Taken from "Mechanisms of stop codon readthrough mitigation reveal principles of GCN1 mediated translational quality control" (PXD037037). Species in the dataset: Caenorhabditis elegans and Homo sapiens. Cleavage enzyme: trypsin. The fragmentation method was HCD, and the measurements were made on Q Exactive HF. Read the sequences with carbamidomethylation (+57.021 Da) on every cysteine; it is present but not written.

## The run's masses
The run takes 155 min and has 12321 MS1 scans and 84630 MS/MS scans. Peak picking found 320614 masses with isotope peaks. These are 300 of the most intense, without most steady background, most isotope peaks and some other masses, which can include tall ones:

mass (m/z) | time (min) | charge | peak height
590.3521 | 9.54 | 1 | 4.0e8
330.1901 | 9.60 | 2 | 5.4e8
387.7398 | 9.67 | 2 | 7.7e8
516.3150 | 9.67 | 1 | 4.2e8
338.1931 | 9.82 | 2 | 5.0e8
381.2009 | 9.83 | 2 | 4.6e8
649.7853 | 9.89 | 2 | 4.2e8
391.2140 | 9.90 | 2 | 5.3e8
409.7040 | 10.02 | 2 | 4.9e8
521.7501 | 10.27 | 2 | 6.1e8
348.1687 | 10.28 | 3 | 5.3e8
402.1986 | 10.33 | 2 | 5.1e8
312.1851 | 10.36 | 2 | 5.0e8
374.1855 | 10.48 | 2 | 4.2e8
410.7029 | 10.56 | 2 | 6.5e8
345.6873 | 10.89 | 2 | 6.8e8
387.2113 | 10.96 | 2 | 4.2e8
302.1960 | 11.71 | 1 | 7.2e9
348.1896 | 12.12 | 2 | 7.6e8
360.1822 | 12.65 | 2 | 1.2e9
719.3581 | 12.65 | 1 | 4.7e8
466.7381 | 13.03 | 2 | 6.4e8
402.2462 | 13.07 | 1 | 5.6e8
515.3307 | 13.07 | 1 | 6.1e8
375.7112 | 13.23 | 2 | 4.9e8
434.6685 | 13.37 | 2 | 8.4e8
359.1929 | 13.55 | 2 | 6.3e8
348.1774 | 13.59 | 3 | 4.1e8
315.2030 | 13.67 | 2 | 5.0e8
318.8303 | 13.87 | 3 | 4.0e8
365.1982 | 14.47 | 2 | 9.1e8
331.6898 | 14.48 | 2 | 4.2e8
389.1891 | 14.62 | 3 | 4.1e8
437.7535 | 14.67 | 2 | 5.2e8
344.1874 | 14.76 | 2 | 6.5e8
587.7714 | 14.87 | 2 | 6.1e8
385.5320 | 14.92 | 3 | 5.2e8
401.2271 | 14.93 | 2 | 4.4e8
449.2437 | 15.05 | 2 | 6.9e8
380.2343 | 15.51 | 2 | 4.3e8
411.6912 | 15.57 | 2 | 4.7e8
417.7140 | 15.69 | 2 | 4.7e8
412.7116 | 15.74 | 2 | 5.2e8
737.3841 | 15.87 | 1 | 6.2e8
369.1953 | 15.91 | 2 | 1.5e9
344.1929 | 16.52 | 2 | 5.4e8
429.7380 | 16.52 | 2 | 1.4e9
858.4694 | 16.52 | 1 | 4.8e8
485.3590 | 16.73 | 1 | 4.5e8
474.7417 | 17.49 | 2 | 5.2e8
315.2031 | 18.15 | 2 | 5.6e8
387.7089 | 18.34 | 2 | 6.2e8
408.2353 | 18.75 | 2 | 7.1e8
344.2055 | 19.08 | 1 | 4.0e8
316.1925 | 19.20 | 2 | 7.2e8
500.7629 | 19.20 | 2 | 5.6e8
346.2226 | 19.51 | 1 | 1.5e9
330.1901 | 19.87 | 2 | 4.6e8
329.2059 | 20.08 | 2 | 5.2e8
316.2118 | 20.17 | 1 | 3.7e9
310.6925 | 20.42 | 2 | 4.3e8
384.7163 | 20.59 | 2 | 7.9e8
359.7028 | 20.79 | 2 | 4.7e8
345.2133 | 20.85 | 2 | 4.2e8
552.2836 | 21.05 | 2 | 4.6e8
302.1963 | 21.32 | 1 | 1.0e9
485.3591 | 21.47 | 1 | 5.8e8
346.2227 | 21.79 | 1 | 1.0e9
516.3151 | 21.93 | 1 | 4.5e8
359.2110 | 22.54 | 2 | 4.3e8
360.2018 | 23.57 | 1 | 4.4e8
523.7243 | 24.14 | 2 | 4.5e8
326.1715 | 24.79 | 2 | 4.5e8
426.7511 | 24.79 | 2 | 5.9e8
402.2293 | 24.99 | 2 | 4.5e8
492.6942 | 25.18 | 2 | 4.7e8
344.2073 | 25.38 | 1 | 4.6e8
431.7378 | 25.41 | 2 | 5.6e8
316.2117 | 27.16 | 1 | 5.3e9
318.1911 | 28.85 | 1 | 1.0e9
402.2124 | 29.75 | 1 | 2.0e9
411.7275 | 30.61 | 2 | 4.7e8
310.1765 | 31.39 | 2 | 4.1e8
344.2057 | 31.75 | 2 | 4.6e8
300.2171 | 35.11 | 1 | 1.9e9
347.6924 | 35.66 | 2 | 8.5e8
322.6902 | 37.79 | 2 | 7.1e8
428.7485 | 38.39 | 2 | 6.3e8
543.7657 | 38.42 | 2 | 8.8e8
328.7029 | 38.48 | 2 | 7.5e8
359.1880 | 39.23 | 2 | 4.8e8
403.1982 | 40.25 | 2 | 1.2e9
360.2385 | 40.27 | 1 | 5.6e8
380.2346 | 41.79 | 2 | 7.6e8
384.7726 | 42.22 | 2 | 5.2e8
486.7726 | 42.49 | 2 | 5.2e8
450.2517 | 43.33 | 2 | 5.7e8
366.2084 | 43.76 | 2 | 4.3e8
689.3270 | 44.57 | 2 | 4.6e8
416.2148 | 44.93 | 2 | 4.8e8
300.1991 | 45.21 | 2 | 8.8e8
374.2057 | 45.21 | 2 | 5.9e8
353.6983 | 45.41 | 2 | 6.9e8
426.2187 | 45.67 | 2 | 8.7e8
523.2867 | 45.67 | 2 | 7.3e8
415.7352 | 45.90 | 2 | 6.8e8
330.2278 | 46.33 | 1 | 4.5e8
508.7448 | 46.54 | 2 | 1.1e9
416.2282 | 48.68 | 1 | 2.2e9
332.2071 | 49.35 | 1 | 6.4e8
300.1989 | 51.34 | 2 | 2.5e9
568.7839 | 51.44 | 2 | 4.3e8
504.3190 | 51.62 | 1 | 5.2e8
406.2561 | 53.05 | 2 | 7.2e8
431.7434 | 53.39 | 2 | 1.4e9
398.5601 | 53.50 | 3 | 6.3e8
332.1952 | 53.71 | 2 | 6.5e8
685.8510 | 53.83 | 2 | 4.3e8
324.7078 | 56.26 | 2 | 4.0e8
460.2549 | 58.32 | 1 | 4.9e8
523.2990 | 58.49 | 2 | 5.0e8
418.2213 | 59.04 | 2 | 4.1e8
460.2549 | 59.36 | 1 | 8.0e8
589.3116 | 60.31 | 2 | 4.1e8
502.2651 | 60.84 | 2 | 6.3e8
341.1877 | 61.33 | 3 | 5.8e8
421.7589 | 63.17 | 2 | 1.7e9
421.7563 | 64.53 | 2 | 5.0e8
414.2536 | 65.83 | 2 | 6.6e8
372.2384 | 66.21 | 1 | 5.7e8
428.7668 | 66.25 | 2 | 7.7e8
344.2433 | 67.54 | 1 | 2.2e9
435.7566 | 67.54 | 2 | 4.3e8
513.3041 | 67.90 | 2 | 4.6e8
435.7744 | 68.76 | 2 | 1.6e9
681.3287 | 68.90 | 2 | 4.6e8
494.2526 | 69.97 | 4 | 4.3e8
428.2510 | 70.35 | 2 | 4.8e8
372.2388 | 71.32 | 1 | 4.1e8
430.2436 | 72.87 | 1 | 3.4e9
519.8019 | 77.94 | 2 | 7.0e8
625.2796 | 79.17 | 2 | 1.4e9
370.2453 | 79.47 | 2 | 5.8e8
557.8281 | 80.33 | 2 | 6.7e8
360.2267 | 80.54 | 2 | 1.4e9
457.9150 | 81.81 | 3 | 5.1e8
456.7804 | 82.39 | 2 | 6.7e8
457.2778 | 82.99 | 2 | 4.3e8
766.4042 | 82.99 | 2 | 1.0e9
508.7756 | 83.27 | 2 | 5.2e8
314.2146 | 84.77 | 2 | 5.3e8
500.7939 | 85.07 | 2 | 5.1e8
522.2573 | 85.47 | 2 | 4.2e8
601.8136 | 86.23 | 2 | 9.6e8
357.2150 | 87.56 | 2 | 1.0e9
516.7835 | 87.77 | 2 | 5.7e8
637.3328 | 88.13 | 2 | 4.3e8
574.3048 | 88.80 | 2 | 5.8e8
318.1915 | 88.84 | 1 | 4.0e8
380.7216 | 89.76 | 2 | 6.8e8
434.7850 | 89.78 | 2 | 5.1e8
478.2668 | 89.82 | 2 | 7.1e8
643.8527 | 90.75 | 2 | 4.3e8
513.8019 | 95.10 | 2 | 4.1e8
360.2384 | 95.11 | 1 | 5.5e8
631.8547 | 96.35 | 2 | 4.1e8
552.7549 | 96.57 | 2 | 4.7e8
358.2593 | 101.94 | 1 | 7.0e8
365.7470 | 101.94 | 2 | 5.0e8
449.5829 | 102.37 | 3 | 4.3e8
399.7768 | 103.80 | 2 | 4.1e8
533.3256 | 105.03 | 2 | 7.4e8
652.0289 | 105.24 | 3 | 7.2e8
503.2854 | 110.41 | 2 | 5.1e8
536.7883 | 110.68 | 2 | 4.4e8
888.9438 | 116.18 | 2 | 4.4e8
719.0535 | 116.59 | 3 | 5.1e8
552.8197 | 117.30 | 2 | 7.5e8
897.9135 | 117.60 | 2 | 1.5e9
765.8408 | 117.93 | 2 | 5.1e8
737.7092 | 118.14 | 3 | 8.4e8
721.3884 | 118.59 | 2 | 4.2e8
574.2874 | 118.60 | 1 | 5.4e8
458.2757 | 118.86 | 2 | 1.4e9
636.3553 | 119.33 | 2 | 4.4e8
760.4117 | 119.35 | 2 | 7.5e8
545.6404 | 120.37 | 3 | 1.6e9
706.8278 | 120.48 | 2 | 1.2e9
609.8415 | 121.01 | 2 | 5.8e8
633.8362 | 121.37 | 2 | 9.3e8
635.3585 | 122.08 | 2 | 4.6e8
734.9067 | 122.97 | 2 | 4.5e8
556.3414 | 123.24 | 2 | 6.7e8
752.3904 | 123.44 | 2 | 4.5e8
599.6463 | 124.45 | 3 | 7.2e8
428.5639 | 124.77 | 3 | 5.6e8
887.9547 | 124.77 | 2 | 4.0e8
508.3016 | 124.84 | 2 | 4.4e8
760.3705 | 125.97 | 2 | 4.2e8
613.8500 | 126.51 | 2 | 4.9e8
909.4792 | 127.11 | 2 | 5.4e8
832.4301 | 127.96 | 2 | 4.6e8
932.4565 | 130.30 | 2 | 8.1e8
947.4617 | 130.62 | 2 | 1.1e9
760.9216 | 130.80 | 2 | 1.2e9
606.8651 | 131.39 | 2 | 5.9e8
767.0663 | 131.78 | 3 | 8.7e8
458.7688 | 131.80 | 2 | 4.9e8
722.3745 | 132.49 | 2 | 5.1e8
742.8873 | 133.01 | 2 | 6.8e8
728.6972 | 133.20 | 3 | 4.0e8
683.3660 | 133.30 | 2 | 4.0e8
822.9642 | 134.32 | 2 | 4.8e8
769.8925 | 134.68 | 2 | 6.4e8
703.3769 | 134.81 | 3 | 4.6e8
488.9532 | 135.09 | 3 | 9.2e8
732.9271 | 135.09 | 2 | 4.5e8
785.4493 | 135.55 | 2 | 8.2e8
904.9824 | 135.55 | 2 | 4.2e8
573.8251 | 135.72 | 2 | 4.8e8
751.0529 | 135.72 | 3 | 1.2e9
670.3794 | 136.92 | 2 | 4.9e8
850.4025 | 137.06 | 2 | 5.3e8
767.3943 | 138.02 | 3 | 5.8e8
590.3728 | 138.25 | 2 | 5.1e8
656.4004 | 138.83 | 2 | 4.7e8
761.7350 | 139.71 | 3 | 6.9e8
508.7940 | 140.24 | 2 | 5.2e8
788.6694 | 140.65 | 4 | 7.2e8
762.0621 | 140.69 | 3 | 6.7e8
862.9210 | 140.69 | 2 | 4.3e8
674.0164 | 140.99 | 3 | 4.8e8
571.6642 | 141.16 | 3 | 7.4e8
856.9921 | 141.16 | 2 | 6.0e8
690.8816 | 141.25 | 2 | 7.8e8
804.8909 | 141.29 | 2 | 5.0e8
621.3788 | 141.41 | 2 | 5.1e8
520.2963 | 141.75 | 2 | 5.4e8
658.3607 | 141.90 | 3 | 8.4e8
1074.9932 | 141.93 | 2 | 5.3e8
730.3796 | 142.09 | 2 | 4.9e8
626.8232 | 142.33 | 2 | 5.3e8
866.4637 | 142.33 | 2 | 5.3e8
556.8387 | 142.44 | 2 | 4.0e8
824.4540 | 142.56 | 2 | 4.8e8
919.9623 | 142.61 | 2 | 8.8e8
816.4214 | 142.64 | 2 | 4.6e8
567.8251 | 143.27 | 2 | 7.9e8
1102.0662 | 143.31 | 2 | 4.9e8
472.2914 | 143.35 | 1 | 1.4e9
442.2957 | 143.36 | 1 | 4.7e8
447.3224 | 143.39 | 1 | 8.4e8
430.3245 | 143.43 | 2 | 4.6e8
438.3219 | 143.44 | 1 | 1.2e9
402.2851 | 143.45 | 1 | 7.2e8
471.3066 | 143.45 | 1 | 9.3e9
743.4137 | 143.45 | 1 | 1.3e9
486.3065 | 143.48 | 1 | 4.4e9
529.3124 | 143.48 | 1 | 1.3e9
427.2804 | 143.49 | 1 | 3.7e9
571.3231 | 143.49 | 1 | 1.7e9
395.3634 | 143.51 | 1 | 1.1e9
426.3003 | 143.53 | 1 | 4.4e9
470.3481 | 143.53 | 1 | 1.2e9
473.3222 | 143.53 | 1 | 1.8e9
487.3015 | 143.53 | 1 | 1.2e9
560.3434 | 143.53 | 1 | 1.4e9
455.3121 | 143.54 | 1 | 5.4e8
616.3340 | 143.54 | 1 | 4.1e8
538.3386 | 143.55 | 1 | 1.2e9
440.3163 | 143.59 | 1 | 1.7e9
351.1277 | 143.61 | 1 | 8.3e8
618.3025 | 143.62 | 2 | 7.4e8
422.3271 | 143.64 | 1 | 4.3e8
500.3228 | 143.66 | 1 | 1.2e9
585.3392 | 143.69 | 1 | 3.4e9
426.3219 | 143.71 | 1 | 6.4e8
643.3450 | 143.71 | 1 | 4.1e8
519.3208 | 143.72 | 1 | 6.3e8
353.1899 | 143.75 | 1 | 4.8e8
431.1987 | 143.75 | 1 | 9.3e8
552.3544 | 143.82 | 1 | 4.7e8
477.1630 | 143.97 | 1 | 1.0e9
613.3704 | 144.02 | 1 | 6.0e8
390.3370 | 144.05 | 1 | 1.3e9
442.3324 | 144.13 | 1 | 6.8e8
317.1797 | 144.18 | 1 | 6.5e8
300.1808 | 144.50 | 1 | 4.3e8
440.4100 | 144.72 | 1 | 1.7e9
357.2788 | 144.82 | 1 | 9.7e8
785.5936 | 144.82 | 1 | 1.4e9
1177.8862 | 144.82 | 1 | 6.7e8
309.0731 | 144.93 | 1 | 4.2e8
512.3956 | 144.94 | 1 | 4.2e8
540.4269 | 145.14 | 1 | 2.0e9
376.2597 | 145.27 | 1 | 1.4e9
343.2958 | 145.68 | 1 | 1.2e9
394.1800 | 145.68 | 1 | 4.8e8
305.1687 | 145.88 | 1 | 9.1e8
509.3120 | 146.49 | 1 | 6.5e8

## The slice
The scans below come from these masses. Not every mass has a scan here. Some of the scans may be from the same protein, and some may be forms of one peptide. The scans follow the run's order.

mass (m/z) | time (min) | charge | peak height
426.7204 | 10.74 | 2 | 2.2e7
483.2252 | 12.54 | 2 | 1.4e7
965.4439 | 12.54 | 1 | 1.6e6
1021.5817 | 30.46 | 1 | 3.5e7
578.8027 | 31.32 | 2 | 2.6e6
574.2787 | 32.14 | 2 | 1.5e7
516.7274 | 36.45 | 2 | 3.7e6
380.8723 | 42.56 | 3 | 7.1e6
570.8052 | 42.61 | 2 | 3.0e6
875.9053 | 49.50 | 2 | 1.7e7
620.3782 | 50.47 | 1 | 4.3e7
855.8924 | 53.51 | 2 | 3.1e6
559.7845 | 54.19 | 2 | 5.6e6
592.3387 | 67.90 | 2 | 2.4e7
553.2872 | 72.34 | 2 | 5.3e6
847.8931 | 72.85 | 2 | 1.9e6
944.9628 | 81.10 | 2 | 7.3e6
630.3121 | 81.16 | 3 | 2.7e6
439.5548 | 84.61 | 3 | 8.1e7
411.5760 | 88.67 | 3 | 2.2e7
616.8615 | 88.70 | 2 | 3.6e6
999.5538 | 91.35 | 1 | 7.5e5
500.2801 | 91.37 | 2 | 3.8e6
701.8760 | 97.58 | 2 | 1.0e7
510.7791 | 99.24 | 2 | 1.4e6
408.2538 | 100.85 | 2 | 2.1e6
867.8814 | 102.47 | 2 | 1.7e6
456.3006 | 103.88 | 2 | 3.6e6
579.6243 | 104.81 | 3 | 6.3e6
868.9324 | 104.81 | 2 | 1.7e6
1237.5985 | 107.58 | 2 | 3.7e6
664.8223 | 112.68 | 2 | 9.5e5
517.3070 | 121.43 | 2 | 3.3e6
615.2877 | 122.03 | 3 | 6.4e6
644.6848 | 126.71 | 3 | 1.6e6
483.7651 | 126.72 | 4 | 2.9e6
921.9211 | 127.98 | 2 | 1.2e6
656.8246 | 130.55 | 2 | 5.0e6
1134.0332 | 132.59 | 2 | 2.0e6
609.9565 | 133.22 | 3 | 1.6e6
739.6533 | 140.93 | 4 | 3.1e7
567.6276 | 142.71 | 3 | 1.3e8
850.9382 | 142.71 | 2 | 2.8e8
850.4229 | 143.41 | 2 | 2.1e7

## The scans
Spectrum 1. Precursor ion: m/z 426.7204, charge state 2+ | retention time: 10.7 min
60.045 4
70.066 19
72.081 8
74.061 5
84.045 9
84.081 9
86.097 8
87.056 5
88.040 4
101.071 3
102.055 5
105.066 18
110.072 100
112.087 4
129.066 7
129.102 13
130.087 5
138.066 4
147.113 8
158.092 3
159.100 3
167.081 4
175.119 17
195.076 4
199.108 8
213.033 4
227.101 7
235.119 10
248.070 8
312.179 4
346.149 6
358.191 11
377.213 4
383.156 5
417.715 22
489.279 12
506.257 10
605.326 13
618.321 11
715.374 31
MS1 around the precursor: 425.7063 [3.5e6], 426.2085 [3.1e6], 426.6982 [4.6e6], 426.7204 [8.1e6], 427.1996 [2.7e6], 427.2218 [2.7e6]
Assigned peaks: {"175.119": "y1", "489.279": "y4", "618.321": "y5", "715.374": "y6", "358.191": "y6++", "235.119": "b2", "158.092": "y1-NH3", "346.149": "b3-H2O", "417.715": "prec-H2O++", "199.108": "internal-PE-CO", "227.101": "internal-PE", "60.045": "immonium S", "70.066": "immonium P", "84.045": "immonium E-H2O", "86.097": "immonium L/I", "87.056": "immonium N", "102.055": "immonium E", "110.072": "immonium H", "112.087": "immonium R-NH3"}
Sequence: HPEINSR
How sure: fairly high, 95%

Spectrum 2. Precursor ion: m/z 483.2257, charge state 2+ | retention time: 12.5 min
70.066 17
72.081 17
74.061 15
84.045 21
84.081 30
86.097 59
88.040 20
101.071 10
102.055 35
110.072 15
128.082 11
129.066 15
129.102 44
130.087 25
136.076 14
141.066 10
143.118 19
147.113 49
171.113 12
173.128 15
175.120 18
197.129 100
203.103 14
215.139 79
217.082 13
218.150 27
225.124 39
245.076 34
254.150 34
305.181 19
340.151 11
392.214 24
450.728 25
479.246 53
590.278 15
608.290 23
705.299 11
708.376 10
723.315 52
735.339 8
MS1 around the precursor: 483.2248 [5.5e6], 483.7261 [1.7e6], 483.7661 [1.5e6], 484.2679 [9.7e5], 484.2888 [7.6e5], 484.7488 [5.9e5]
Assigned peaks: {"147.113": "y1", "218.150": "y2", "305.181": "y3", "392.214": "y4", "479.246": "y5", "608.290": "y6", "723.315": "y7", "129.102": "y1-H2O", "130.087": "y1-NH3", "590.278": "y6-H2O", "705.299": "y7-H2O", "225.124": "b2-H2O", "340.151": "b3-H2O", "102.055": "a1", "215.139": "a2", "217.082": "internal-ES", "245.076": "internal-DE", "84.045": "immonium E-H2O", "84.081": "immonium K-NH3", "86.097": "immonium L/I", "88.040": "immonium D"}
Sequence: ELDESSSAK
How sure: high, 99%

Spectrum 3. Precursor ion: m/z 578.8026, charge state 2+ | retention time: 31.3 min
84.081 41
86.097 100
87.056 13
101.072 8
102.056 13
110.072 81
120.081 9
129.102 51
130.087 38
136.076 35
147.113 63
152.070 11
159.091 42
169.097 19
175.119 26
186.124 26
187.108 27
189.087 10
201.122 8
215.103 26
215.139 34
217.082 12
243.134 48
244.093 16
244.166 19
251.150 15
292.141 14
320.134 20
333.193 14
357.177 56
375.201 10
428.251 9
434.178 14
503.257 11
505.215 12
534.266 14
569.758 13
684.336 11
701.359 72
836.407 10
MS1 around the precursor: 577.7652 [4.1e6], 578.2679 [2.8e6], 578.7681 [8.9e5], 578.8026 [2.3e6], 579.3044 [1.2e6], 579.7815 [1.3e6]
Assigned peaks: {"147.113": "y1", "375.201": "y3", "503.257": "y5", "701.359": "y7", "243.134": "b2", "357.177": "b3", "129.102": "y1-H2O", "130.087": "y1-NH3", "684.336": "y7-NH3", "215.139": "a2", "244.093": "internal-EN", "84.081": "immonium K-NH3", "86.097": "immonium L/I", "87.056": "immonium N", "102.056": "immonium E"}
Sequence: IENVPTGANNK
How sure: high, 99%

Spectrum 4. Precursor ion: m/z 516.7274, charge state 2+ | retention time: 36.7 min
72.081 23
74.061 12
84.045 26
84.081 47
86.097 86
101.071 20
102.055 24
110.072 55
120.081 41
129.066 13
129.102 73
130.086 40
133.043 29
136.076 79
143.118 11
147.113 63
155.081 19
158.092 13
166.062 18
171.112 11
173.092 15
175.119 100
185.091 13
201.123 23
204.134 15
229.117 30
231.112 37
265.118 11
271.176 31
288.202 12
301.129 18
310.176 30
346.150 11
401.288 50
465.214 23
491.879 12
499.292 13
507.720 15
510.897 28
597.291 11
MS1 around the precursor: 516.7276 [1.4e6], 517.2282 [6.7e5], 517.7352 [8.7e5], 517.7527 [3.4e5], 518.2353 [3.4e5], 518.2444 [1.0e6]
Assigned peaks: {"147.113": "y1", "310.176": "y2", "597.291": "y5", "129.102": "y1-H2O", "130.086": "y1-NH3", "101.071": "a1", "507.720": "prec-H2O++", "74.061": "immonium T", "84.045": "immonium E-H2O", "84.081": "immonium K-NH3", "102.055": "immonium E", "120.081": "immonium F", "133.043": "immonium C(cam)", "136.076": "immonium Y"}
Sequence: QFCTGEYK
How sure: medium, 65%

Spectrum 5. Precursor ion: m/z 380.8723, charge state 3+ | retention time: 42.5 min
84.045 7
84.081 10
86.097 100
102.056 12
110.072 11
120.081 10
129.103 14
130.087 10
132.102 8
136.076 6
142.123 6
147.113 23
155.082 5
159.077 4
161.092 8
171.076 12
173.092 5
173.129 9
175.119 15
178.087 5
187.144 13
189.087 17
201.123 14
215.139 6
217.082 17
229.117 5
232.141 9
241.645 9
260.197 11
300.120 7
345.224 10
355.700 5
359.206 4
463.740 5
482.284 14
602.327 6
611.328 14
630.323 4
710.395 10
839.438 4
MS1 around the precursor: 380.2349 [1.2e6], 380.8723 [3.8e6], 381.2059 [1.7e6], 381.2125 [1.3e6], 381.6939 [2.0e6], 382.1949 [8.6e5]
Assigned peaks: {"175.119": "y1", "232.141": "y2", "345.224": "y3", "482.284": "y4", "241.645": "y4++", "611.328": "y5", "710.395": "y6", "355.700": "y6++", "839.438": "y7", "463.740": "y8++", "215.139": "b2", "187.144": "a2", "161.092": "internal-TS-CO", "171.076": "internal-TS-H2O", "189.087": "internal-TS", "201.123": "internal-EV-CO", "217.082": "internal-SE", "229.117": "internal-EV", "84.045": "immonium E-H2O", "86.097": "immonium L/I", "102.056": "immonium E", "110.072": "immonium H"}
Sequence: ITSEVEHLGR
How sure: high, 99%

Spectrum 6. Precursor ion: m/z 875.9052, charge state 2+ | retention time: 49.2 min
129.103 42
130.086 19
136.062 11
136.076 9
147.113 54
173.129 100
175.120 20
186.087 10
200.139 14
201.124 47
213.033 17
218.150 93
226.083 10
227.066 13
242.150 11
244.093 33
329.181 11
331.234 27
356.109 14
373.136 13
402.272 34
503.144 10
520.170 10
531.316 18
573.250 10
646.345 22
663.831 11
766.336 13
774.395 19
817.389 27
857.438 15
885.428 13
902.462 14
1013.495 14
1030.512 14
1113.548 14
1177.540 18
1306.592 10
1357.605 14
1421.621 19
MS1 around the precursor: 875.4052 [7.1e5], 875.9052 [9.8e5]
Assigned peaks: none
Sequence: unassigned
Some peaks fit a peptide that may have been co-isolated: SLQDEM[+15.9949]QQQDEAIAK (2+), giving y1 147.113, b2 201.124, y2 218.150, b3 329.181, y3 331.234, y4 402.272, y5 531.316, b5 573.250, y6 646.345, y7 774.395, y8 902.462, y9 1030.512, y11 1306.592, y12 1421.621

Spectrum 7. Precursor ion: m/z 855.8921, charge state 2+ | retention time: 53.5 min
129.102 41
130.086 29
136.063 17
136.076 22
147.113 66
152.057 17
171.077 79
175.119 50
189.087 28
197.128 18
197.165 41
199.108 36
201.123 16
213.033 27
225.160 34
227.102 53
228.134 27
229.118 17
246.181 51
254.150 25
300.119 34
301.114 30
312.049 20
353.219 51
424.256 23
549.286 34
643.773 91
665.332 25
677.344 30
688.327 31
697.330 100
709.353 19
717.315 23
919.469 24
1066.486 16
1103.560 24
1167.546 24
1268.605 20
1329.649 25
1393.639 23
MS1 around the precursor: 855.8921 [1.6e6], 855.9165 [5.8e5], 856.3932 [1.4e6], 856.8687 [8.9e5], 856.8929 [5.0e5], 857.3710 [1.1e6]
Assigned peaks: {"147.113": "y1", "246.181": "y2", "549.286": "y5", "677.344": "y6", "919.469": "y8", "1167.546": "y10", "1393.639": "y12", "697.330": "y12++", "189.087": "b2", "129.102": "y1-H2O", "130.086": "y1-NH3", "1103.560": "y10-CH4SO", "1329.649": "y12-CH4SO", "665.332": "y12-CH4SO++", "688.327": "y12-H2O++", "171.077": "b2-H2O", "300.119": "b3-H2O", "199.108": "internal-EP-CO", "227.102": "internal-EP", "717.315": "internal-PETM[+15.9949]EI"}
Sequence: STEPETM[+15.9949]EIQTSDVK
How sure: high, 99%

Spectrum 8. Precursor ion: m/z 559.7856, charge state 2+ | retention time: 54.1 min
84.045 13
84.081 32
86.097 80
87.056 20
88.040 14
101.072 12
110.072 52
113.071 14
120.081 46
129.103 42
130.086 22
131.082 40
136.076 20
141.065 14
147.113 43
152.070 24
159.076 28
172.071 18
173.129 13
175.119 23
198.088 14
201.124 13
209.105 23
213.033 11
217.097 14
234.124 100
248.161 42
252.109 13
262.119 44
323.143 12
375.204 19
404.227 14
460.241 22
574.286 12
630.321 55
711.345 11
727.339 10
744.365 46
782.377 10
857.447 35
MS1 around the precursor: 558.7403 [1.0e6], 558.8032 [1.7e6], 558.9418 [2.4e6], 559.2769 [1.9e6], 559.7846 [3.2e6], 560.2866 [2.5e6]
Assigned peaks: {"175.119": "y1", "404.227": "y3", "630.321": "y5", "744.365": "y6", "857.447": "y7", "262.119": "b2", "375.204": "b3", "727.339": "y6-NH3", "87.056": "a1", "234.124": "a2", "84.045": "immonium E-H2O", "86.097": "immonium L/I", "101.072": "immonium Q", "120.081": "immonium F"}
Sequence: NFINPETQR
How sure: high, 99%

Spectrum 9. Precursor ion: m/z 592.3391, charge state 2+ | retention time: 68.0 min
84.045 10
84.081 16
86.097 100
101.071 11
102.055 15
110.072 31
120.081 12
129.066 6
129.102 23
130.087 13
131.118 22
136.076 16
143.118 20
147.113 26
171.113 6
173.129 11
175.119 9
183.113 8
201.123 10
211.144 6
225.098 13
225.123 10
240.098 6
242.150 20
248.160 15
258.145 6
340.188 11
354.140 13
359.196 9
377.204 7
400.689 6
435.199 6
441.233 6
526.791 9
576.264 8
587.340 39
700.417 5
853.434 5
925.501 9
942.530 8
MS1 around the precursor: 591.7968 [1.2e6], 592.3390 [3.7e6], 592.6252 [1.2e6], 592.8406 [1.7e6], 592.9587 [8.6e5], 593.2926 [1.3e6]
Assigned peaks: {"147.113": "y1", "248.160": "y2", "377.204": "y3", "587.340": "y5", "700.417": "y6", "942.530": "y8", "242.150": "b2", "129.102": "y1-H2O", "130.087": "y1-NH3", "359.196": "y3-H2O", "925.501": "y8-NH3", "526.791": "y9-H2O++", "225.123": "b2-NH3", "211.144": "internal-LP", "340.188": "internal-PLE", "441.233": "internal-PLET", "84.045": "immonium E-H2O", "84.081": "immonium K-NH3", "86.097": "immonium L/I", "101.071": "immonium Q", "102.055": "immonium E"}
Sequence: IQQNLPLETK
How sure: high, 99%

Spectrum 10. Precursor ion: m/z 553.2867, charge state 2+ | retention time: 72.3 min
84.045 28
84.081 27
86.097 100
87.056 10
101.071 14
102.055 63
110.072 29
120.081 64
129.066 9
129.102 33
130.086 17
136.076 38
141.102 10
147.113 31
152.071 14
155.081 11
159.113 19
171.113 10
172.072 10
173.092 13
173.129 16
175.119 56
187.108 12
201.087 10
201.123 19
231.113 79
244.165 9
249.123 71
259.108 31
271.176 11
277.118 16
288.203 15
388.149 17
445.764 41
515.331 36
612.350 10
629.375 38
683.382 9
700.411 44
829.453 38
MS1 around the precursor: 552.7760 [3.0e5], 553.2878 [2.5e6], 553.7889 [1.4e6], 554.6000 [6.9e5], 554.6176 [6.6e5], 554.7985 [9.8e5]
Assigned peaks: {"175.119": "y1", "288.203": "y2", "515.331": "y5", "629.375": "y6", "700.411": "y7", "829.453": "y8", "277.118": "b2", "271.176": "y2-NH3", "612.350": "y6-NH3", "683.382": "y7-NH3", "259.108": "b2-H2O", "388.149": "b3-H2O", "102.055": "a1", "249.123": "a2", "171.113": "internal-GI", "172.072": "internal-NG", "173.092": "internal-EA-CO", "201.087": "internal-EA", "84.045": "immonium E-H2O", "86.097": "immonium L/I", "87.056": "immonium N", "120.081": "immonium F"}
Sequence: EFEANGGIIR
How sure: high, 99%

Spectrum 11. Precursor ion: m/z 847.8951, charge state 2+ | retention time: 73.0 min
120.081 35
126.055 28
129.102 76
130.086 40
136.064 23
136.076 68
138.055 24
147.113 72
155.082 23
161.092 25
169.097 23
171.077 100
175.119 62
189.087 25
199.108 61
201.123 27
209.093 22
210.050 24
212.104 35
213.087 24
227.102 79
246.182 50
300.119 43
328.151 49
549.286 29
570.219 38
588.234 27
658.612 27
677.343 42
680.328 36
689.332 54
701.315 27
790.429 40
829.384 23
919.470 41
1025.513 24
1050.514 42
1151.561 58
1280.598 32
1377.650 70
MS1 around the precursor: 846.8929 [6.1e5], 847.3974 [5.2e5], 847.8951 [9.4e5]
Compared with scan 7, this peptide measures about 15.99 Da lighter. The peaks in common include that scan's b2, y1, y2, y5, y6 and y8. Moved by the same mass, divided by the ion's charge: scan 7's y10 to 1151.561, y12 to 1377.650, y12++ to 689.332.
Assigned peaks: {"147.113": "y1", "246.182": "y2", "549.286": "y5", "677.343": "y6", "790.429": "y7", "919.470": "y8", "1050.514": "y9", "1151.561": "y10", "1280.598": "y11", "1377.650": "y12", "689.332": "y12++", "189.087": "b2", "129.102": "y1-H2O", "130.086": "y1-NH3", "680.328": "y12-H2O++", "171.077": "b2-H2O", "300.119": "b3-H2O", "161.092": "a2", "199.108": "internal-EP-CO", "209.093": "internal-EP-H2O", "227.102": "internal-EP", "328.151": "internal-TEP", "588.234": "internal-PETME", "701.315": "internal-PETMEI"}
Sequence: STEPETMEIQTSDVK
How sure: high, 99%

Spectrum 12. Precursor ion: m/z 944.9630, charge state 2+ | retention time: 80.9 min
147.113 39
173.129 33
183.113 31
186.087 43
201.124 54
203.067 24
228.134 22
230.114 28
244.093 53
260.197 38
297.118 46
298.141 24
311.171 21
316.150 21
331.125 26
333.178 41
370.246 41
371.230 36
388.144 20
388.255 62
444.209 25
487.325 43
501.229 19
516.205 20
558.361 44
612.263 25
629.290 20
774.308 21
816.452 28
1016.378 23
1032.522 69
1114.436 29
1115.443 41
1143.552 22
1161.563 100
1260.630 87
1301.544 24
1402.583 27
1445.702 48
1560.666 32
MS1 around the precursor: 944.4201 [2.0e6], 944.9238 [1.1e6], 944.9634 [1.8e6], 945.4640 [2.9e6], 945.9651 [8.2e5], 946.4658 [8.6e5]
Assigned peaks: {"147.113": "y1", "260.197": "y2", "388.255": "y3", "487.325": "y4", "558.361": "y5", "816.452": "y7", "1032.522": "y9", "1161.563": "y10", "1260.630": "y11", "1445.702": "y13", "201.124": "b2", "316.150": "b3", "444.209": "b4", "501.229": "b5", "629.290": "b6", "370.246": "y3-H2O", "371.230": "y3-NH3", "1143.552": "y10-H2O", "183.113": "b2-H2O", "298.141": "b3-H2O", "612.263": "b6-NH3", "173.129": "a2", "186.087": "internal-QG", "203.067": "internal-SD", "228.134": "internal-QV", "244.093": "internal-DQ", "331.125": "internal-SDQ", "388.144": "internal-SDQG"}
Sequence: LSDQGQVESEEEAVQIK
How sure: high, 99%

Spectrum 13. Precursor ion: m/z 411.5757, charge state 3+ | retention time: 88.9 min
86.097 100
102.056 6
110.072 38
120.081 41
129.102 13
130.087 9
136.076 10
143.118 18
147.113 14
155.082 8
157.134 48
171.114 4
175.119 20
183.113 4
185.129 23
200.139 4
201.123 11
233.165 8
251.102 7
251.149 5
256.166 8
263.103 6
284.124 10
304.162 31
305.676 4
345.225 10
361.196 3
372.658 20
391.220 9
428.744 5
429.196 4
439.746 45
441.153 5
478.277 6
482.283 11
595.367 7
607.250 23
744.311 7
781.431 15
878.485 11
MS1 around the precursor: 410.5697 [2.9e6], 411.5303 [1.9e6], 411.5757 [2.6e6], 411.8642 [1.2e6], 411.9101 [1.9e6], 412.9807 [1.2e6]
Assigned peaks: {"175.119": "y1", "345.225": "y3", "482.283": "y4", "595.367": "y5", "781.431": "y7", "391.220": "y7++", "878.485": "y8", "439.746": "y8++", "185.129": "b2", "256.166": "b3", "157.134": "a2", "143.118": "internal-AV-CO", "155.082": "internal-PG", "171.114": "internal-AV", "251.149": "internal-LH", "284.124": "internal-PGE", "86.097": "immonium L/I", "102.056": "immonium E", "110.072": "immonium H"}
Sequence: AIAVPGELHGLR
How sure: high, 99%

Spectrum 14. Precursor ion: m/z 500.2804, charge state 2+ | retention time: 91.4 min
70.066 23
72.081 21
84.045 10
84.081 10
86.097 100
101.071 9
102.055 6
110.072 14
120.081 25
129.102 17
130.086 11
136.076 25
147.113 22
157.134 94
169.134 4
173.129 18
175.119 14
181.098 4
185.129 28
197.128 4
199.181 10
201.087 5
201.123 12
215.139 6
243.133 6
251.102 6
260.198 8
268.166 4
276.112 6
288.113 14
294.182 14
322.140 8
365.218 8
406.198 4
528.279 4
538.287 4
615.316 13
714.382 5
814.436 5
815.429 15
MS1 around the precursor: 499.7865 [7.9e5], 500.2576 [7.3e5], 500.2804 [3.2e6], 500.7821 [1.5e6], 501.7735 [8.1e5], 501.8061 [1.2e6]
Assigned peaks: {"147.113": "y1", "294.182": "y2", "365.218": "y3", "528.279": "y4", "615.316": "y5", "714.382": "y6", "815.429": "y7", "185.129": "b2", "129.102": "y1-H2O", "130.086": "y1-NH3", "268.166": "b3-H2O", "157.134": "a2", "173.129": "internal-TV-CO", "197.128": "internal-IT-H2O", "201.123": "internal-TV", "215.139": "internal-IT", "251.102": "internal-SY", "322.140": "internal-SYA", "72.081": "immonium V", "84.081": "immonium K-NH3", "86.097": "immonium L/I", "120.081": "immonium F", "136.076": "immonium Y"}
Sequence: AITVSYAFK
How sure: high, 99%

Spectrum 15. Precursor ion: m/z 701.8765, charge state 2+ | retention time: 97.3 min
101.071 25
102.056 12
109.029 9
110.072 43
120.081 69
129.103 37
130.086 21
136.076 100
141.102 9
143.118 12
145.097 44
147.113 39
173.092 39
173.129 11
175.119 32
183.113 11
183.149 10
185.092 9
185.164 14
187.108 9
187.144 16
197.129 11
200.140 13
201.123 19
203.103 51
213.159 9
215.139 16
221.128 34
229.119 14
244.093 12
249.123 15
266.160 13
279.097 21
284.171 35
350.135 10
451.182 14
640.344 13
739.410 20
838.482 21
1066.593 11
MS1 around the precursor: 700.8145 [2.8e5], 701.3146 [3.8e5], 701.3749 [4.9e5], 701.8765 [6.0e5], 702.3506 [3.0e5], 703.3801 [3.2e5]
Assigned peaks: none
Sequence: not identified
Some peaks fit a peptide that may have been co-isolated: TAYDLVVDQIHK (2+), giving y1 147.113, b2 173.092, y2 284.171, b4 451.182, y5 640.344, y6 739.410, y7 838.482, y9 1066.593

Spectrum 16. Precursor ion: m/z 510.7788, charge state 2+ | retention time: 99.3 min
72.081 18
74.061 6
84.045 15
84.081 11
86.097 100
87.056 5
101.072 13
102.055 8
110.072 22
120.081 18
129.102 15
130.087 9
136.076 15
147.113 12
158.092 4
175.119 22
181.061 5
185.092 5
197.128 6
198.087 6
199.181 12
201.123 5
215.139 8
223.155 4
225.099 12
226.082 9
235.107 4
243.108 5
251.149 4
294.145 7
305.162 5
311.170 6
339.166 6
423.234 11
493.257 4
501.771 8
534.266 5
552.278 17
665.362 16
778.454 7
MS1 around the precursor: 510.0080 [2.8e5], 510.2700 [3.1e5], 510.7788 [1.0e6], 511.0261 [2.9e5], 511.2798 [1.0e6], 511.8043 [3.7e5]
Assigned peaks: {"175.119": "y1", "423.234": "y3", "552.278": "y4", "665.362": "y5", "778.454": "y6", "243.108": "b2", "158.092": "y1-NH3", "305.162": "y2-NH3", "534.266": "y4-H2O", "225.099": "b2-H2O", "226.082": "b2-NH3", "339.166": "b3-NH3", "101.072": "a1", "501.771": "prec-H2O++", "74.061": "immonium T", "84.045": "immonium E-H2O", "86.097": "immonium L/I", "87.056": "immonium N", "102.055": "immonium E", "120.081": "immonium F"}
Sequence: QNLLETFR
How sure: high, 99%

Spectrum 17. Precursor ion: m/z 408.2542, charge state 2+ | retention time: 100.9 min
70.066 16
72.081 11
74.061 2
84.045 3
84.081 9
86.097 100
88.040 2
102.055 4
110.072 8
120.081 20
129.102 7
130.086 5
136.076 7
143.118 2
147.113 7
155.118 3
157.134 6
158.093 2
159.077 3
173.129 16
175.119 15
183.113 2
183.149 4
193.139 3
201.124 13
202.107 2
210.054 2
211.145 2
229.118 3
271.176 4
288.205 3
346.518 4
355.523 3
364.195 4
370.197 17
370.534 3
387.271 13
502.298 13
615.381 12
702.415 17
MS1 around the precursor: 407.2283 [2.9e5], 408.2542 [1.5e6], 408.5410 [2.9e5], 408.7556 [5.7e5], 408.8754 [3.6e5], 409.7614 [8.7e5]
Assigned peaks: {"175.119": "y1", "288.205": "y2", "387.271": "y3", "502.298": "y4", "615.381": "y5", "702.415": "y6", "201.124": "b2", "158.093": "y1-NH3", "271.176": "y2-NH3", "183.113": "b2-H2O", "173.129": "a2", "229.118": "internal-LD", "72.081": "immonium V", "86.097": "immonium L/I", "88.040": "immonium D"}
Sequence: LSLDVLR
How sure: fairly high, 90%
Competing matches: LSIDVLR (very low, 10%)
The I/L forms fit the peaks equally well.

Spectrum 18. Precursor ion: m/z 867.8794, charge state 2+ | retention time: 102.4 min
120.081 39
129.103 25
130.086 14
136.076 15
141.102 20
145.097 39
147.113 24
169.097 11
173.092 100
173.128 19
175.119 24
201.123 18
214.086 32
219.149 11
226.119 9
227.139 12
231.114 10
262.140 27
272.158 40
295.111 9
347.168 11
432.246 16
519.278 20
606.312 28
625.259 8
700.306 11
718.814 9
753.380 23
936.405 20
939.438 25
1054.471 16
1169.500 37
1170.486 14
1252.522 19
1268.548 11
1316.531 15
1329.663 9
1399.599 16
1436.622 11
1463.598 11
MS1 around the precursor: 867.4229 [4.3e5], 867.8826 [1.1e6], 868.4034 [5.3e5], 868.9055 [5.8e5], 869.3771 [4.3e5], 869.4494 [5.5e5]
Assigned peaks: {"147.113": "y1", "262.140": "y2", "432.246": "y4", "519.278": "y5", "606.312": "y6", "753.380": "y7", "939.438": "y9", "1054.471": "y10", "1169.500": "y11", "1316.531": "y12", "1463.598": "y13", "173.092": "b2", "272.158": "b3", "129.103": "y1-H2O", "130.086": "y1-NH3", "1399.599": "y13-CH4SO", "145.097": "a2", "295.111": "internal-FM[+15.9949]", "120.081": "immonium F"}
Sequence: TAVFM[+15.9949]DDGEFSSGLDK
How sure: high, 99%

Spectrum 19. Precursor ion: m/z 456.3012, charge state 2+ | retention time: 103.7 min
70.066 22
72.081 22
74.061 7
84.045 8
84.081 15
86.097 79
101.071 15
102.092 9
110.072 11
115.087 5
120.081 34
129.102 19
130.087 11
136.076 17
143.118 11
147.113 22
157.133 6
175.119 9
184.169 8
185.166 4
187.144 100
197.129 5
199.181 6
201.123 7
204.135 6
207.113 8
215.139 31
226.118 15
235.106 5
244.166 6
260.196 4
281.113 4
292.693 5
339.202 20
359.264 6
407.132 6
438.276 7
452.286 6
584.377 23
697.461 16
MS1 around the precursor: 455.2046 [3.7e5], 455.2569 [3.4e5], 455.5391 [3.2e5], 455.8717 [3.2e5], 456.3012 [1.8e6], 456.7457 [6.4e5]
Assigned peaks: {"147.113": "y1", "359.264": "y3", "244.166": "y4++", "584.377": "y5", "292.693": "y5++", "697.461": "y6", "215.139": "b2", "129.102": "y1-H2O", "130.087": "y1-NH3", "197.129": "b2-H2O", "74.061": "a1", "187.144": "a2", "226.118": "internal-PQ", "339.202": "internal-LPQ", "452.286": "internal-ILPQ", "70.066": "immonium P", "72.081": "immonium V", "84.045": "immonium Q-NH3", "84.081": "immonium K-NH3", "86.097": "immonium L/I", "101.071": "immonium Q"}
Sequence: TILPQLVK
How sure: high, 99%

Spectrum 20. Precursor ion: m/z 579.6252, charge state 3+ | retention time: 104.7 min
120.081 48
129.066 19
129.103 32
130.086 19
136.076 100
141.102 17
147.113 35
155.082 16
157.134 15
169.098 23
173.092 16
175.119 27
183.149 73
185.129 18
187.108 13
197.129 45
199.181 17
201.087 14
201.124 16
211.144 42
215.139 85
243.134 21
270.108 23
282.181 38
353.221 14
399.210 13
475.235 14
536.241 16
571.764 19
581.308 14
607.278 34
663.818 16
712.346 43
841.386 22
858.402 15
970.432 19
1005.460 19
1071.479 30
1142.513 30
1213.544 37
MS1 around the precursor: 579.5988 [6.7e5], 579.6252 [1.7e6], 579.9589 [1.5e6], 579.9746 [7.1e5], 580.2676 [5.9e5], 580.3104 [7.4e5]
Assigned peaks: {"147.113": "y1", "581.308": "y4", "712.346": "y5", "841.386": "y6", "970.432": "y7", "1071.479": "y8", "536.241": "y8++", "1142.513": "y9", "571.764": "y9++", "1213.544": "y10", "607.278": "y10++", "663.818": "y11++", "475.235": "y12+++", "243.134": "b2", "129.103": "y1-H2O", "130.086": "y1-NH3", "215.139": "a2", "141.102": "internal-AP-CO", "155.082": "internal-AT-H2O", "157.134": "internal-IA-CO", "169.098": "internal-AP", "173.092": "internal-AT", "183.149": "internal-PL-CO", "185.129": "internal-IA", "211.144": "internal-PL", "282.181": "internal-IAP", "353.221": "internal-APLA", "136.076": "immonium Y"}
Sequence: EIAPLAATEEMYRDK
How sure: high, 99%

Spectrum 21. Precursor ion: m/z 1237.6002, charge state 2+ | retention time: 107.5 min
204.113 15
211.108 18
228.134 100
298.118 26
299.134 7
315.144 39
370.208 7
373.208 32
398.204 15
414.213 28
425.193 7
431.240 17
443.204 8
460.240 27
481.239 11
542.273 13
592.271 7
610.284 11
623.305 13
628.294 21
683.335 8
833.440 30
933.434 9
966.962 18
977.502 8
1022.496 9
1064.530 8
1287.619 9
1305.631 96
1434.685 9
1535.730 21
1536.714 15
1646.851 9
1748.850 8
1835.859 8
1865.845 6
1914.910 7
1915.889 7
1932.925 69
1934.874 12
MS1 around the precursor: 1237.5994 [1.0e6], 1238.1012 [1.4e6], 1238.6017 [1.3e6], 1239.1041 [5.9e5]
Assigned peaks: none
Sequence: unidentified

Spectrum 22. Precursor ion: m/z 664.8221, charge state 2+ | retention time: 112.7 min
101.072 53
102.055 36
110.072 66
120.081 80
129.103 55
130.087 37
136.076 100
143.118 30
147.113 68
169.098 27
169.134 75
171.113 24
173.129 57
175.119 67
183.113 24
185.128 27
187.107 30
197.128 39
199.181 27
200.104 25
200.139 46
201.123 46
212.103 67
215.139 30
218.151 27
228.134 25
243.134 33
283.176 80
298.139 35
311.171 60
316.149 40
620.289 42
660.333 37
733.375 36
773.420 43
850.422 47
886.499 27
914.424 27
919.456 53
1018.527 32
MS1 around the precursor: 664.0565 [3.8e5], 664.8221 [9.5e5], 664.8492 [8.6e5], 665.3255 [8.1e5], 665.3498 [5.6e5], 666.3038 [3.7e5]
Assigned peaks: {"175.119": "y1", "914.424": "y7", "201.123": "b2", "316.149": "b3", "850.422": "y7-CH4SO", "183.113": "b2-H2O", "298.139": "b3-H2O", "173.129": "a2", "120.081": "immonium F"}
Sequence: LSDVSMM[+15.9949]IFNR
How sure: low, 50%
Competing matches: LSDVSM[+15.9949]MIFNR (very low, 35%)
The fragments leave the site open.

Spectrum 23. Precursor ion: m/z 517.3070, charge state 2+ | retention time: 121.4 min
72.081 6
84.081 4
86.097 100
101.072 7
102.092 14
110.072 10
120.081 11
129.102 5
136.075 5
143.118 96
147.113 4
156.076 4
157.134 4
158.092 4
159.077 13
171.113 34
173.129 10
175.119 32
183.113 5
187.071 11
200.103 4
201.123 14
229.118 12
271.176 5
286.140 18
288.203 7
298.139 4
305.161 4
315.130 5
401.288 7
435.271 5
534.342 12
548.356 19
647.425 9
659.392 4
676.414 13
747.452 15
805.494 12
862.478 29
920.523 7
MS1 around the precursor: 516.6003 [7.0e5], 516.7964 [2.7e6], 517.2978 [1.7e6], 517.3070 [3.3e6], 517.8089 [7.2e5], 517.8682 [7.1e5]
Assigned peaks: {"175.119": "y1", "435.271": "y3", "534.342": "y4", "647.425": "y5", "805.494": "y7", "920.523": "y8", "229.118": "b2", "158.092": "y1-NH3", "305.161": "y2-NH3", "298.139": "b3-H2O", "201.123": "a2", "72.081": "immonium V", "86.097": "immonium L/I", "120.081": "immonium F"}
Sequence: LDSAIVIFR
How sure: high, 98%
Probably co-isolated: GLDAQFLLR (2+), giving b2 171.113, b3 286.140, y2 288.203, y3 401.288, y4 548.356, y5 676.414, y6 747.452, y7 862.478

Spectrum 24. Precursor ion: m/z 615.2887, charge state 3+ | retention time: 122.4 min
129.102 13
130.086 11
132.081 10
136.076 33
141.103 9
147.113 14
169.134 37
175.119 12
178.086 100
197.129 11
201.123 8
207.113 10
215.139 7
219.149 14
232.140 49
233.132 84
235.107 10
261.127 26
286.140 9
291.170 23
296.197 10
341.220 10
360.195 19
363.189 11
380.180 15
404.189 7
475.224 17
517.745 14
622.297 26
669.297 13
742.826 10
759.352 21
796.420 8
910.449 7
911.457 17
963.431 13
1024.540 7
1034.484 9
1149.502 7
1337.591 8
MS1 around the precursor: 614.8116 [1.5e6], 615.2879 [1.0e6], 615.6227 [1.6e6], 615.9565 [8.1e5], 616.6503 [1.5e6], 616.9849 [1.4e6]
Assigned peaks: {"175.119": "y1", "232.140": "y2", "404.189": "y4", "475.224": "y5", "622.297": "y6", "759.352": "y7", "380.180": "y7++", "963.431": "y9", "1034.484": "y10", "517.745": "y10++", "1149.502": "y11", "1337.591": "y13", "669.297": "y13++", "742.826": "y14++", "261.127": "b2", "360.195": "b3", "197.129": "b2-CH4SO", "296.197": "b3-CH4SO", "233.132": "a2", "207.113": "internal-FS-CO", "235.107": "internal-FS"}
Sequence: M[+15.9949]IVFSTDAGFHFAGDGR
How sure: high, 99%

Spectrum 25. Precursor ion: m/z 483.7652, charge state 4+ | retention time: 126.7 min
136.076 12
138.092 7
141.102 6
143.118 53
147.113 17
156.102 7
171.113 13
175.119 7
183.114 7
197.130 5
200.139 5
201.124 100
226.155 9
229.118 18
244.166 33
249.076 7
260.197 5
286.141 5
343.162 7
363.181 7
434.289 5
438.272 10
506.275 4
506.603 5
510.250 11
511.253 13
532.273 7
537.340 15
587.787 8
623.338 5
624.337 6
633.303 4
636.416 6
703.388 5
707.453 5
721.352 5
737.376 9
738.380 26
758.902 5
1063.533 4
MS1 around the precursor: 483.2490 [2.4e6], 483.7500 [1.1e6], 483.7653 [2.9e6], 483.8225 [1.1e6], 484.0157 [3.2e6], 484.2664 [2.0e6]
Assigned peaks: {"147.113": "y1", "244.166": "y2", "703.388": "y12++", "171.113": "b2", "286.141": "b3", "226.155": "y2-H2O", "758.902": "y13-NH3++", "143.118": "a2", "136.076": "immonium Y"}
Sequence: GLDIQGIDHVIHYQVPK
How sure: fairly high, 90%
Probably co-isolated: DINLFGMR (2+), giving y1 175.119, b2 229.118, b3 343.162, y3 363.181, y4 510.250, y5 623.338, y6 737.376

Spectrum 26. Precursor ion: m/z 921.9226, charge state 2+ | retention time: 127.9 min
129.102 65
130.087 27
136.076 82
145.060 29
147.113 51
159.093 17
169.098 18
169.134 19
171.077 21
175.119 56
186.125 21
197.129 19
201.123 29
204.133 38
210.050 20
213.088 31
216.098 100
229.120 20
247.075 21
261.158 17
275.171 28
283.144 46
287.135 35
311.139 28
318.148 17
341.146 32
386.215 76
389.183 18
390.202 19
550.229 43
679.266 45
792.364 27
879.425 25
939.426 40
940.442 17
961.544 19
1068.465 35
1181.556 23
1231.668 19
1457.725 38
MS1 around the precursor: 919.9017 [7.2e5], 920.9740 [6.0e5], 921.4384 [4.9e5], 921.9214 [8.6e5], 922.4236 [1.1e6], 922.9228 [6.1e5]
Assigned peaks: {"147.113": "y1", "204.133": "y2", "275.171": "y3", "390.202": "y4", "550.229": "y5", "679.266": "y6", "792.364": "y7", "939.426": "y8", "1068.465": "y9", "1181.556": "y10", "145.060": "b2", "216.098": "b3", "287.135": "b4", "129.102": "y1-H2O", "130.087": "y1-NH3", "186.125": "y2-H2O", "261.158": "internal-FI"}
Sequence: SGAAFNNLEFIECDAGK
How sure: high, 99%

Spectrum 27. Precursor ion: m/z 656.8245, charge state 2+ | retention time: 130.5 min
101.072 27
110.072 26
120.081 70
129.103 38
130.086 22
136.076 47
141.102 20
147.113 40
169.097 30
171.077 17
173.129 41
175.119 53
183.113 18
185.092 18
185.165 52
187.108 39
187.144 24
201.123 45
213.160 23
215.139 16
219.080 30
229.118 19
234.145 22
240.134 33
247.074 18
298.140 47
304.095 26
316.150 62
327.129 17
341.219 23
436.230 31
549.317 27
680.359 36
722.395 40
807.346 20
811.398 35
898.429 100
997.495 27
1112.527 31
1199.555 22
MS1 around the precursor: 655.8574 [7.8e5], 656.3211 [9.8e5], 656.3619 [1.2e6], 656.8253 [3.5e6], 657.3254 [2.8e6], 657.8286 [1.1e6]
Assigned peaks: {"175.119": "y1", "436.230": "y3", "549.317": "y4", "680.359": "y5", "811.398": "y6", "898.429": "y7", "997.495": "y8", "1112.527": "y9", "1199.555": "y10", "201.123": "b2", "316.150": "b3", "183.113": "b2-H2O", "298.140": "b3-H2O", "173.129": "a2", "169.097": "internal-VS-H2O", "187.108": "internal-VS", "219.080": "internal-SM", "120.081": "immonium F"}
Sequence: LSDVSMMIFNR
How sure: high, 99%

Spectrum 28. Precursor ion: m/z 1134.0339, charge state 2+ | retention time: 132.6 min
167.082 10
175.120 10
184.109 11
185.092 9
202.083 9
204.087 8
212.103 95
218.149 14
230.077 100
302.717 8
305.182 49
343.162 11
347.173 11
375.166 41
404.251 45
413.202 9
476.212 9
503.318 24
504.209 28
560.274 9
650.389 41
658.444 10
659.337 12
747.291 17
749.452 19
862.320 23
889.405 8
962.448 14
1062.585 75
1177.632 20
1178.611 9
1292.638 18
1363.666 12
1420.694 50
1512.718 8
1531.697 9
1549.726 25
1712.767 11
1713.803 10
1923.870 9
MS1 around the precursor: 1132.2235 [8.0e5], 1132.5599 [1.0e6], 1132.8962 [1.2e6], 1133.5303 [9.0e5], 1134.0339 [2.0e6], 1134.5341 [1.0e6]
Assigned peaks: {"218.149": "y2", "305.182": "y3", "404.251": "y4", "503.318": "y5", "650.389": "y6", "749.452": "y7", "1062.585": "y10", "1177.632": "y11", "1292.638": "y12", "1363.666": "y13", "1420.694": "y14", "1549.726": "y15", "1712.767": "y16", "1923.870": "y18", "962.448": "y18++", "230.077": "b2", "343.162": "b3", "202.083": "a2", "167.082": "internal-PS-H2O", "184.109": "internal-PN-CO", "185.092": "internal-PS", "212.103": "internal-PN", "375.166": "internal-PNY", "413.202": "internal-PSEV", "504.209": "internal-PNYE", "560.274": "internal-PSEVF", "659.337": "internal-PSEVFV"}
Sequence: DNLPNYEGADDPSEVFVVSAK picked at isotope +1
How sure: high, 99%

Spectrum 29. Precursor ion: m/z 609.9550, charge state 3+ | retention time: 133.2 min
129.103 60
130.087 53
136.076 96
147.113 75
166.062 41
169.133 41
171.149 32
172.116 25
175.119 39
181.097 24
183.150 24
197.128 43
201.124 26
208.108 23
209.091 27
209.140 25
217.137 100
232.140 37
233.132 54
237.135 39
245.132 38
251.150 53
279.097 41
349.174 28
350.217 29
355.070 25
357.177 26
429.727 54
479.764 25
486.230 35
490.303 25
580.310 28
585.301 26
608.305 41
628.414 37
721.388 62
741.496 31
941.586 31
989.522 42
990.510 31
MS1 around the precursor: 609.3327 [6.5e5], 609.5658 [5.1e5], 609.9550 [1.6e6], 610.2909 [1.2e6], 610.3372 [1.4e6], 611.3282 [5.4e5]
Against scan 24, this peptide measures about 16.00 Da lighter. Recurring here: scan 24's y1 and y2. Shifted by that mass: scan 24's b2 to 245.132.
Assigned peaks: {"175.119": "y1", "232.140": "y2", "245.132": "b2", "217.137": "a2"}
Sequence: MIVFSTDAGFHFAGDGR
How sure: low, 60%

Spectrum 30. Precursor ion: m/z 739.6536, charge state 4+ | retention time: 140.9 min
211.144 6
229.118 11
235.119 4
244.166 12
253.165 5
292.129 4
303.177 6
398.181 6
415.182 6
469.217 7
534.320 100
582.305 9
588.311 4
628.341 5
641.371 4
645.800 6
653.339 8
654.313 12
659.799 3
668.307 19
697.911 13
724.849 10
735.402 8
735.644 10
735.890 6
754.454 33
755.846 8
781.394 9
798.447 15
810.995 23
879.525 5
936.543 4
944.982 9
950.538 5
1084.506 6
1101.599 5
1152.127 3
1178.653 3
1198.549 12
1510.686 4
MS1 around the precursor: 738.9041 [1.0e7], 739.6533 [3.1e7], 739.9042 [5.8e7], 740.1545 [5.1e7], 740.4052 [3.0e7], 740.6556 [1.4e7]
Assigned peaks: none
Sequence: not identified

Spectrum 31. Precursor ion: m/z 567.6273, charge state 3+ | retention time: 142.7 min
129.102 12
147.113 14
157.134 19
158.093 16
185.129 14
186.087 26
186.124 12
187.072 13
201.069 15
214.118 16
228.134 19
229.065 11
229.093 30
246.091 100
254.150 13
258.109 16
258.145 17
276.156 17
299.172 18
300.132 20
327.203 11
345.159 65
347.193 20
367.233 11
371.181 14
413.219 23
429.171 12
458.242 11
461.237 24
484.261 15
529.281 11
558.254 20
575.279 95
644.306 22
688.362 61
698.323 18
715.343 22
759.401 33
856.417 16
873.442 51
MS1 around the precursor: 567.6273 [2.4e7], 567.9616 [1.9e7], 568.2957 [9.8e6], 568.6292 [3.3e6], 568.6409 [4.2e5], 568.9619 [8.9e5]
Assigned peaks: {"147.113": "y1", "276.156": "y2", "347.193": "y3", "461.237": "y4", "575.279": "y5", "688.362": "y6", "759.401": "y7", "873.442": "y8", "246.091": "b2", "345.159": "b3", "458.242": "b4", "529.281": "b5", "644.306": "b6", "715.343": "b7", "129.102": "y1-H2O", "258.145": "y2-H2O", "558.254": "y5-NH3", "856.417": "y8-NH3", "229.065": "b2-NH3", "698.323": "b7-NH3", "157.134": "internal-LA-CO", "158.093": "internal-NA-CO", "185.129": "internal-LA", "186.087": "internal-NA", "186.124": "internal-NV-CO", "187.072": "internal-AD", "214.118": "internal-NV", "228.134": "internal-LN", "229.093": "internal-NN", "258.109": "internal-ADA", "299.172": "internal-ALN", "300.132": "internal-NNA", "327.203": "internal-NVL", "429.171": "internal-NNAE"}
Sequence: MNVLADALNAINNAEK
How sure: high, 99%

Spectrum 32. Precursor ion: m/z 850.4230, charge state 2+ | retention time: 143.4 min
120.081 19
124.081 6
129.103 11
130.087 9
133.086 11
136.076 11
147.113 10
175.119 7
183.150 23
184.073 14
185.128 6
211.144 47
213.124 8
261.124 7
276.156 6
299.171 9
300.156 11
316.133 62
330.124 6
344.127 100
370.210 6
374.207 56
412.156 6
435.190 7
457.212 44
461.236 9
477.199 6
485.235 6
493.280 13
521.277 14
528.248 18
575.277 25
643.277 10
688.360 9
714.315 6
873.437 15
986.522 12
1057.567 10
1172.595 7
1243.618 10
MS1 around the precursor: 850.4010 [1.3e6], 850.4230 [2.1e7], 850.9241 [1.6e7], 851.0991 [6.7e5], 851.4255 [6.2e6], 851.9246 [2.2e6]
Against scan 31, the neutral mass is about 1.03 Da lighter. Recurring here: scan 31's y1, y2, y4, y5, y6 and y8. Moved by the same mass: scan 31's b3 to 344.127, b4 to 457.212, b5 to 528.248, b6 to 643.277, b7 to 714.315.
Assigned peaks: {"147.113": "y1", "276.156": "y2", "461.236": "y4", "575.277": "y5", "688.360": "y6", "873.437": "y8", "986.522": "y9", "1057.567": "y10", "1172.595": "y11", "1243.618": "y12", "344.127": "b3", "457.212": "b4", "528.248": "b5", "643.277": "b6", "714.315": "b7", "129.103": "y1-H2O", "130.087": "y1-NH3", "316.133": "a3", "185.128": "internal-LA", "299.171": "internal-ALN", "300.156": "internal-LAD", "370.210": "internal-ALNA"}
Sequence: M[+15.9949]N[-17.0265]VLADALNAINNAEK
How sure: medium, 75%

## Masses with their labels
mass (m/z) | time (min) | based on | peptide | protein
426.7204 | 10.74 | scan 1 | HPEINSR | C05D9.3
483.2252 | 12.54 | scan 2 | ELDESSSAK | C05D9.3
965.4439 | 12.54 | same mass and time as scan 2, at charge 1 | ELDESSSAK | C05D9.3
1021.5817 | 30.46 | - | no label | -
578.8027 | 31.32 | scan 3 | IENVPTGANNK | cyn-11
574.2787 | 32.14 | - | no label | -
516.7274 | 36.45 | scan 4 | QFCTGEYK (uncertain) | cyn-11, if the peptide is right
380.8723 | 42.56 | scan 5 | ITSEVEHLGR | acdh-11
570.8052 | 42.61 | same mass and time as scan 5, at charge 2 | ITSEVEHLGR | acdh-11
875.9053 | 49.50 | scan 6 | no label | -
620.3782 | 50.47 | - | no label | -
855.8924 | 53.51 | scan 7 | STEPETM[+15.9949]EIQTSDVK | C05D9.3
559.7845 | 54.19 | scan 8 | NFINPETQR | C53D5.5
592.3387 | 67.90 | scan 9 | IQQNLPLETK | C05D9.3
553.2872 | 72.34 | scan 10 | EFEANGGIIR | C53D5.5
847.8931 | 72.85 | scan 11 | STEPETMEIQTSDVK | C05D9.3
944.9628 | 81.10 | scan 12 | LSDQGQVESEEEAVQIK | pat-3
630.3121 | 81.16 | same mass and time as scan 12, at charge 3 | LSDQGQVESEEEAVQIK | pat-3
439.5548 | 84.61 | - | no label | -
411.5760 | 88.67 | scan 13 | AIAVPGELHGLR | C53D5.5
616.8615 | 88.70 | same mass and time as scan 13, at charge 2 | AIAVPGELHGLR | C53D5.5
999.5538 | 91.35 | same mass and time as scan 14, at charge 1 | AITVSYAFK | sap-49
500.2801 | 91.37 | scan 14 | AITVSYAFK | sap-49
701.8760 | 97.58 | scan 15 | no label | -
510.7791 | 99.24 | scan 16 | QNLLETFR | C53D5.5
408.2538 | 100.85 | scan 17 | LSLDVLR | acdh-11 (or a close relative)
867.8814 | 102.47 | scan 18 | TAVFM[+15.9949]DDGEFSSGLDK | cul-2
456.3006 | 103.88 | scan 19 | TILPQLVK | cul-2
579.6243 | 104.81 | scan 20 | EIAPLAATEEMYRDK | C53D5.5
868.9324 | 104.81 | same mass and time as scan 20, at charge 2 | EIAPLAATEEMYRDK | C53D5.5
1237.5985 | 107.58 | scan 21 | no label | -
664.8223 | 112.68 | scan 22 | LSDVSMM[+15.9949]IFNR (site uncertain) | erh-2
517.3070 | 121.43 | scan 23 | LDSAIVIFR | cul-2
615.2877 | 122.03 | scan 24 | M[+15.9949]IVFSTDAGFHFAGDGR | pat-3
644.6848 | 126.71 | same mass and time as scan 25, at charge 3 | GLDIQGIDHVIHYQVPK | ATP-dependent RNA helicase (P91340)
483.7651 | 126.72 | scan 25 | GLDIQGIDHVIHYQVPK | ATP-dependent RNA helicase (P91340)
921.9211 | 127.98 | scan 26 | SGAAFNNLEFIECDAGK | rips-1
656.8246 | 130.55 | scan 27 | LSDVSMMIFNR | erh-2
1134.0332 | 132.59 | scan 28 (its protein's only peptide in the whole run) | DNLPNYEGADDPSEVFVVSAK picked at isotope +1 | Glycosyltransferase 25 family member (Q18989) (rests on one peptide)
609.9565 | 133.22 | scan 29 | MIVFSTDAGFHFAGDGR (uncertain) | pat-3, if the peptide is right
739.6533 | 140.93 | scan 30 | no label | -
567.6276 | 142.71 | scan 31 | MNVLADALNAINNAEK | rps-15a
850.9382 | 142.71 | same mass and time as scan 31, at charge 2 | MNVLADALNAINNAEK | rps-15a
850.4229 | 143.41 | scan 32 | M[+15.9949]N[-17.0265]VLADALNAINNAEK (uncertain) | rps-15a, if the peptide is right

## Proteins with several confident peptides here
- Scans 1, 2, 7, 9 and 11: 4 peptides of Uncharacterized integrin beta-like protein C05D9.3 (C05D9.3, Q9GYK2). These scans cover residues 83-92, 133-147, 222-228 and 389-397 of its 423 residues.
- Scans 5 and 17: 2 peptides of Acyl-CoA dehydrogenase family member 11 (acdh-11, Q9XWZ2). These scans cover residues 79-88 and 470-476 of its 617 residues. 1 of the peptides could also come from a close relative.
- Scans 8, 10, 13, 16 and 20: 5 peptides of Gamma-glutamyltranspeptidase 1 (C53D5.5, Q9N5V4). These scans cover residues 171-185, 195-206, 259-267, 279-286 and 310-319 of its 642 residues.
- Scans 12 and 24: 2 peptides of Integrin beta pat-3 (pat-3, Q27874). These scans cover residues 108-124 and 281-297 of its 809 residues. Scan 29 may belong here too.
- Scans 18, 19 and 23: 3 peptides of Cullin-2 (cul-2, Q17390). These scans cover residues 173-180, 388-403 and 449-457 of its 791 residues.